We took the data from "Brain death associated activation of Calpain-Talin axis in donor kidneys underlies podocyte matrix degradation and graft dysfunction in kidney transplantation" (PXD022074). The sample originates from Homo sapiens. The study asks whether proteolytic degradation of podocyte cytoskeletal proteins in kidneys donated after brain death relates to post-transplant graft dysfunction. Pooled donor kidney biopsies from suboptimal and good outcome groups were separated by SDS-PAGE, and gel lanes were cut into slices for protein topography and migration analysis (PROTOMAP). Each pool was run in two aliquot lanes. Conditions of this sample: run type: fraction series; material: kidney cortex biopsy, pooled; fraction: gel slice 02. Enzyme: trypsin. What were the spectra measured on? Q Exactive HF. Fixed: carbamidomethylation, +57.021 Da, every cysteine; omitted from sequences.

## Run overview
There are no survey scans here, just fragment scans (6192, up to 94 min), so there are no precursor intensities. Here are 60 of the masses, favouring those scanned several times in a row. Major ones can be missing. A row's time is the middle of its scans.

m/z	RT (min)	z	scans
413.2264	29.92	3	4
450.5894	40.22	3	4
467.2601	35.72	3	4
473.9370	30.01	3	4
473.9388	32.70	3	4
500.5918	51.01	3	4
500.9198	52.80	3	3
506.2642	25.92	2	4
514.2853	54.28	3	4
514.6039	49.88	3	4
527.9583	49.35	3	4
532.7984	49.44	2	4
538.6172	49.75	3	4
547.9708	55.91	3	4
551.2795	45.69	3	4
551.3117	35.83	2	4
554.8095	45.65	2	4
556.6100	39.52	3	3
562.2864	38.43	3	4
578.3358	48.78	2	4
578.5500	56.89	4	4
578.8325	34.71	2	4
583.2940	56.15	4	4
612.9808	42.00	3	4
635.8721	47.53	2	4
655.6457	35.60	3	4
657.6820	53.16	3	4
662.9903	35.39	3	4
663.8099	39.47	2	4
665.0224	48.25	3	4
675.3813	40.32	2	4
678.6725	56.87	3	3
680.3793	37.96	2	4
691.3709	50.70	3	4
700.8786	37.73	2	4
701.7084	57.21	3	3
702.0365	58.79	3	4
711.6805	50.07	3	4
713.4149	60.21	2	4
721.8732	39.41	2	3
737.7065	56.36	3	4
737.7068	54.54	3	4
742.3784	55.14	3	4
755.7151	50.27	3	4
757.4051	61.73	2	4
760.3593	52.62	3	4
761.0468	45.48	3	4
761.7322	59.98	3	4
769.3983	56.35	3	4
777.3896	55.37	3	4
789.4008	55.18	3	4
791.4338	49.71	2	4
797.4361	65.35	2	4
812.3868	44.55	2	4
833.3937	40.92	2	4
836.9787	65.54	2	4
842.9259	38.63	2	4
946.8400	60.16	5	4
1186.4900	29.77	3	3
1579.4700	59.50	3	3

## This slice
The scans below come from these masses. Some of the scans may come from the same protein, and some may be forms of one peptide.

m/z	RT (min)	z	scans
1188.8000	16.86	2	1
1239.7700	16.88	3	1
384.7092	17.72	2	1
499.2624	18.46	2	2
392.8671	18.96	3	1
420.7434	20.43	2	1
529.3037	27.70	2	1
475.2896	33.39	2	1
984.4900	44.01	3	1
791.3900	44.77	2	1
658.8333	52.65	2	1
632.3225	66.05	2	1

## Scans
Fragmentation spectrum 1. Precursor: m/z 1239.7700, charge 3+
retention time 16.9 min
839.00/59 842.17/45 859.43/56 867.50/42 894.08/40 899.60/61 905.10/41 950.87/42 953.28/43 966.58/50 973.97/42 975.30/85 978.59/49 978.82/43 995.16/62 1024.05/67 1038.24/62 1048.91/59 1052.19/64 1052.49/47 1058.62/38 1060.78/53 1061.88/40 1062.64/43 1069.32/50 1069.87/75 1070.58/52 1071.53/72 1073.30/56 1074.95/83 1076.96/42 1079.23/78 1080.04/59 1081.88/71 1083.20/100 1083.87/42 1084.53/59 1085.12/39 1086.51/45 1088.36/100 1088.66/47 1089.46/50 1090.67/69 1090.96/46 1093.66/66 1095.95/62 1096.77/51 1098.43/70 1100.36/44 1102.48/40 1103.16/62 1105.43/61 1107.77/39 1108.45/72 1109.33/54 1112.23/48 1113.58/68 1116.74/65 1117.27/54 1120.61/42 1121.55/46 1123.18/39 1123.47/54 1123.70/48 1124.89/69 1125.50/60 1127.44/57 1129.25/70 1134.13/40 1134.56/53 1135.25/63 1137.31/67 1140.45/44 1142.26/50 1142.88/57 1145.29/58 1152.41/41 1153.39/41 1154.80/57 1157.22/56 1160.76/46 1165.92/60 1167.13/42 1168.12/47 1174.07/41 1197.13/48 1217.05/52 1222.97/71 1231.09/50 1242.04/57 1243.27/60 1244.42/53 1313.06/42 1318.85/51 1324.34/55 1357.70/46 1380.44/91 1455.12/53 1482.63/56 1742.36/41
Proposed sequence: unassigned

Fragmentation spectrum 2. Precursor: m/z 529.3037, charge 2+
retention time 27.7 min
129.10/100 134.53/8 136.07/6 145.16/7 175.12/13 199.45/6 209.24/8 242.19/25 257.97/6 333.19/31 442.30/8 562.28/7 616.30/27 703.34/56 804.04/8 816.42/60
Proposed sequence: LKLSPADGTR (prob. 0.99)
Source protein: Collagen alpha-1(XII) chain (COL12A1, Q99715)
Ions assigned: y1 (175.12), y3 (333.19), y6 (616.30), y7 (703.34), y8 (816.42), b2 (242.19), b4 (442.30)

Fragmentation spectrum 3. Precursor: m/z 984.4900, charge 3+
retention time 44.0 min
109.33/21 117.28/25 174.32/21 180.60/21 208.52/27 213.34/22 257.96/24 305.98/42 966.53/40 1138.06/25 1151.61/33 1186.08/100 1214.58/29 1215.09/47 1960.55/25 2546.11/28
Proposed sequence: no peptide assigned

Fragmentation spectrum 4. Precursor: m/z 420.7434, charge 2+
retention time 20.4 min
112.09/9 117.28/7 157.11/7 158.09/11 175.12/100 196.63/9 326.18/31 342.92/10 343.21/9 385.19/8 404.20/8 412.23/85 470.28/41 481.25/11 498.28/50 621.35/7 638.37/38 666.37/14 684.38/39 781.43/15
Proposed sequence: RGGNLPAR (prob. 0.98)
Source protein: Basement membrane-specific heparan sulfate proteoglycan core protein (HSPG2, P98160)
Ions assigned: y1 (175.12), y3 (343.21), y7 (684.38), b4 (385.19), b5 (498.28), b7 (666.37), y1-H2O (157.11), y1-NH3 (158.09), y3-NH3 (326.18), b5-NH3 (481.25), a5 (470.28), a7 (638.37), parent-NH3^2+ (412.23), immonium R-NH3 (112.09)

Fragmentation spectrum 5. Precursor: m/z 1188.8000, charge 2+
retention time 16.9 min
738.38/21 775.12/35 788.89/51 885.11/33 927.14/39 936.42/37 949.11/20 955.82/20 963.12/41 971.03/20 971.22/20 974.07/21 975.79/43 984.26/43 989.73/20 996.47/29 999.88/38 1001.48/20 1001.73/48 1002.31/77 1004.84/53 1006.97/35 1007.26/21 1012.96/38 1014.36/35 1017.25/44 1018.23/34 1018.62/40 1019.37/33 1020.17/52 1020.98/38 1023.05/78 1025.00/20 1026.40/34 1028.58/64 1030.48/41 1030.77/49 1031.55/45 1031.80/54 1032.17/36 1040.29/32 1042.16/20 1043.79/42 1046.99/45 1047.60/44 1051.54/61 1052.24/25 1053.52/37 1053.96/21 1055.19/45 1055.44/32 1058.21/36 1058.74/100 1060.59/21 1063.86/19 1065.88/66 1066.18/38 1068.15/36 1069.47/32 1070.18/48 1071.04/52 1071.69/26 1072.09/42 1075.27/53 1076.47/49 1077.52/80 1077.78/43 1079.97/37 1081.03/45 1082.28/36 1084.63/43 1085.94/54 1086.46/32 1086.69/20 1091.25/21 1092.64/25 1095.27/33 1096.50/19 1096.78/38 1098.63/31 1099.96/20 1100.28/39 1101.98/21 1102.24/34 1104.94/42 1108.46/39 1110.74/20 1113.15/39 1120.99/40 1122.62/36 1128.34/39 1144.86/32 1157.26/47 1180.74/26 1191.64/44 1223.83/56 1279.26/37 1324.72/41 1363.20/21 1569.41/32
Proposed sequence: unassigned

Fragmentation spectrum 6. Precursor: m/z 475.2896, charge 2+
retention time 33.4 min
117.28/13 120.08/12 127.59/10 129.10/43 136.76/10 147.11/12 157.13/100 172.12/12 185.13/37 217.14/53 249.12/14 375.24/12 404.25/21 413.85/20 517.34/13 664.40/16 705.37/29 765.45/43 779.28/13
Proposed sequence: ALTFIKEK (prob. 0.99)
Source protein: Collagen alpha-1(XII) chain (COL12A1, Q99715)
Ions assigned: y1 (147.11), y3 (404.25), y4 (517.34), y5 (664.40), y6 (765.45), b2 (185.13), y1-H2O (129.10), a2 (157.13), internal TF (249.12), immonium F (120.08)

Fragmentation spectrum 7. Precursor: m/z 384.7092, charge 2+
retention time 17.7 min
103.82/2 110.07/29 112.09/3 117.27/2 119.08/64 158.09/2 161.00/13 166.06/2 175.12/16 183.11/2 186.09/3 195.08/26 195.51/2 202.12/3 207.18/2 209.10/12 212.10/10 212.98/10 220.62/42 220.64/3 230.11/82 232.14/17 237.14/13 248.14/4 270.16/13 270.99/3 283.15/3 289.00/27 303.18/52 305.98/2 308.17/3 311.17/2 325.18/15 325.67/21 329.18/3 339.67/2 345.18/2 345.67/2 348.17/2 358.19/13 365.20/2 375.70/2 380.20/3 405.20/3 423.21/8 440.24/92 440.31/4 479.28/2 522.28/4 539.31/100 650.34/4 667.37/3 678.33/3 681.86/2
Proposed sequence: TQVHAGR (prob. 0.99)
Source protein: Basement membrane-specific heparan sulfate proteoglycan core protein (HSPG2, P98160)
Ions assigned: y1 (175.12), y2 (232.14), y3 (303.18), y4 (440.24), y4^2+ (220.62), y5 (539.31), y5^2+ (270.16), y6 (667.37), b2 (230.11), b3 (329.18), y1-NH3 (158.09), y4-NH3 (423.21), y5-NH3 (522.28), y6-NH3 (650.34), y6-NH3^2+ (325.67), b2-H2O (212.10), b3-H2O (311.17), a2 (202.12), parent-H2O^2+ (375.70), internal HA (209.10), internal VH (237.14), internal VHA (308.17), internal QVH (365.20), immonium H (110.07), immonium R-NH3 (112.09)

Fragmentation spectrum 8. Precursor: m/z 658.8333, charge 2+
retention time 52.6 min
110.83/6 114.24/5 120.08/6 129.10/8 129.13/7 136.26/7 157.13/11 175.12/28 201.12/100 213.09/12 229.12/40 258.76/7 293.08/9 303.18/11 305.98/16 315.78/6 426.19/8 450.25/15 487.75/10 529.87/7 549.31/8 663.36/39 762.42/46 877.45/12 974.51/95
Proposed sequence: DLNPDVNVFQR (prob. 0.99)
Source protein: V-type proton ATPase 116 kDa subunit a 1 (ATP6V0A1, Q93050)
Ions assigned: y1 (175.12), y2 (303.18), y3 (450.25), y4 (549.31), y5 (663.36), y6 (762.42), y7 (877.45), y8 (974.51), y8^2+ (487.75), b2 (229.12), a2 (201.12), internal PD (213.09), internal NPDV (426.19), immonium F (120.08)

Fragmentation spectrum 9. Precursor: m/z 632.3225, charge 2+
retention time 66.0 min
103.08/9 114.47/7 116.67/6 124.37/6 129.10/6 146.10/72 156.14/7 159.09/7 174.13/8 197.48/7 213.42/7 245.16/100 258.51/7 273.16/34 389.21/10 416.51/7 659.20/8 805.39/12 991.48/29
Proposed sequence: KGSPVLTDSM(+15.99)GR (prob. 0.60)
Source protein: Hemicentin-1 (HMCN1, Q96RW7), if the peptide is right
Ions assigned: y9 (991.48), b3 (273.16), a3 (245.16)

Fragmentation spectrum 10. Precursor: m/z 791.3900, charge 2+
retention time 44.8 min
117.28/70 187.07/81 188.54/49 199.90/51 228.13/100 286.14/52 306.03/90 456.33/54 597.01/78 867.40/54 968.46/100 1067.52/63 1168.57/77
Proposed sequence: GEVQTVTFDTEEVK (prob. 0.90)
Source protein: Collagen alpha-1(XII) chain (COL12A1, Q99715)
Ions assigned: y7 (867.40), y8 (968.46), y9 (1067.52), y10 (1168.57), b2 (187.07), b3 (286.14), internal VQ (228.13)

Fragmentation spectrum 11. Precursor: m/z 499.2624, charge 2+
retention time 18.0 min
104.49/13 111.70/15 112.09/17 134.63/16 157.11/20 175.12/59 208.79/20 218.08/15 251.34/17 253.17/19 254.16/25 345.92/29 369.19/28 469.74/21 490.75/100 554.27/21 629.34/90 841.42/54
Proposed sequence: RPDGQPATR (prob. 0.99)
Source protein: Basement membrane-specific heparan sulfate proteoglycan core protein (HSPG2, P98160)
Ions assigned: y1 (175.12), y6 (629.34), y8 (841.42), b2 (254.16), b3 (369.19), b5 (554.27), y1-H2O (157.11), parent-NH3^2+ (490.75), immonium R-NH3 (112.09)

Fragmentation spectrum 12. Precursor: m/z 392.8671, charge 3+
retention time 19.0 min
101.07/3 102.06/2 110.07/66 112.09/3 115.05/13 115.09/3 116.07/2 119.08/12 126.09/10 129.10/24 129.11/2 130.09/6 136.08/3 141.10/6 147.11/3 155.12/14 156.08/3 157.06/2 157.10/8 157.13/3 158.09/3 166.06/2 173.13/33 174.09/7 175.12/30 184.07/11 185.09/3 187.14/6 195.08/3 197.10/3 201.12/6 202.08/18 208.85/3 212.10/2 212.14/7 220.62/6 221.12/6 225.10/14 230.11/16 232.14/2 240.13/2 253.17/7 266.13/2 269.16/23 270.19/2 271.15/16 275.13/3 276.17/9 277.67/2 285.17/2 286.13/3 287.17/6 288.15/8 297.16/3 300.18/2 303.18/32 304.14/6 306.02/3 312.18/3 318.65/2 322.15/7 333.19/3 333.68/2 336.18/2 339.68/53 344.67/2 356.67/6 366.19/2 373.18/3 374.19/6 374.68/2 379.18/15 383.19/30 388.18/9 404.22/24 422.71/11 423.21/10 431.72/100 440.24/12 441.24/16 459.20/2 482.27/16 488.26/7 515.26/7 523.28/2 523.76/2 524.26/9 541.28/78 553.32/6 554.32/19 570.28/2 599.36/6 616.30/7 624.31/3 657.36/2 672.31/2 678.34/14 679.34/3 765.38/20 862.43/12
Proposed sequence: GGSLPSHHQTR (prob. 0.99)
Source protein: Basement membrane-specific heparan sulfate proteoglycan core protein (HSPG2, P98160)
Ions assigned: y1 (175.12), y2 (276.17), y3 (404.22), y4 (541.28), y4^2+ (271.15), y5 (678.34), y5^2+ (339.68), y6 (765.38), y6^2+ (383.19), y7 (862.43), y7^2+ (431.72), y8^2+ (488.26), b2 (115.05), b3 (202.08), y1-NH3 (158.09), y4-H2O (523.28), y4-NH3 (524.26), y6-H2O^2+ (374.19), y6-NH3^2+ (374.68), y7-H2O^2+ (422.71), y7-NH3^2+ (423.21), b3-H2O (184.07), b4-H2O (297.16), a3 (174.09), internal PS-CO (157.10), internal SL-CO (173.13), internal PS (185.09), internal SH-CO (197.10), internal SL (201.12), internal QT-H2O (212.10), internal SH (225.10), internal QT (230.11), internal HQ (266.13), internal HH (275.13), internal PSH-H2O (304.14), internal PSH (322.15), immonium Q (101.07), immonium H (110.07), immonium R-NH3 (112.09), immonium R (129.11)

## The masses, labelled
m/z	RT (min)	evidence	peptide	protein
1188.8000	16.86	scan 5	unlabelled	-
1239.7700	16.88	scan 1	unlabelled	-
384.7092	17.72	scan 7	TQVHAGR	HSPG2
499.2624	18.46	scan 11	RPDGQPATR	HSPG2
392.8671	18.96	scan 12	GGSLPSHHQTR	HSPG2
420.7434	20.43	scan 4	RGGNLPAR	HSPG2
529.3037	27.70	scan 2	LKLSPADGTR	COL12A1
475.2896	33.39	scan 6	ALTFIKEK	COL12A1
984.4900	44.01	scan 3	unlabelled	-
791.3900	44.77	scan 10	GEVQTVTFDTEEVK	COL12A1
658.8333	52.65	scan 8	DLNPDVNVFQR	ATP6V0A1
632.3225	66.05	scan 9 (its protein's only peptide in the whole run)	KGSPVLTDSM(+15.99)GR (uncertain)	HMCN1, if the peptide is right (rests on one peptide)

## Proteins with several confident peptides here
- Scans 2, 6 and 10: 3 peptides of Collagen alpha-1(XII) chain (COL12A1, Q99715). These scans cover residues 2235-2244, 2406-2413 and 2628-2641 of its 3063 residues.
- Scans 4, 7, 11 and 12: 4 peptides of Basement membrane-specific heparan sulfate proteoglycan core protein (HSPG2, P98160). These scans cover residues 1066-1074, 1965-1971, 2764-2774 and 2863-2870 of its 4391 residues.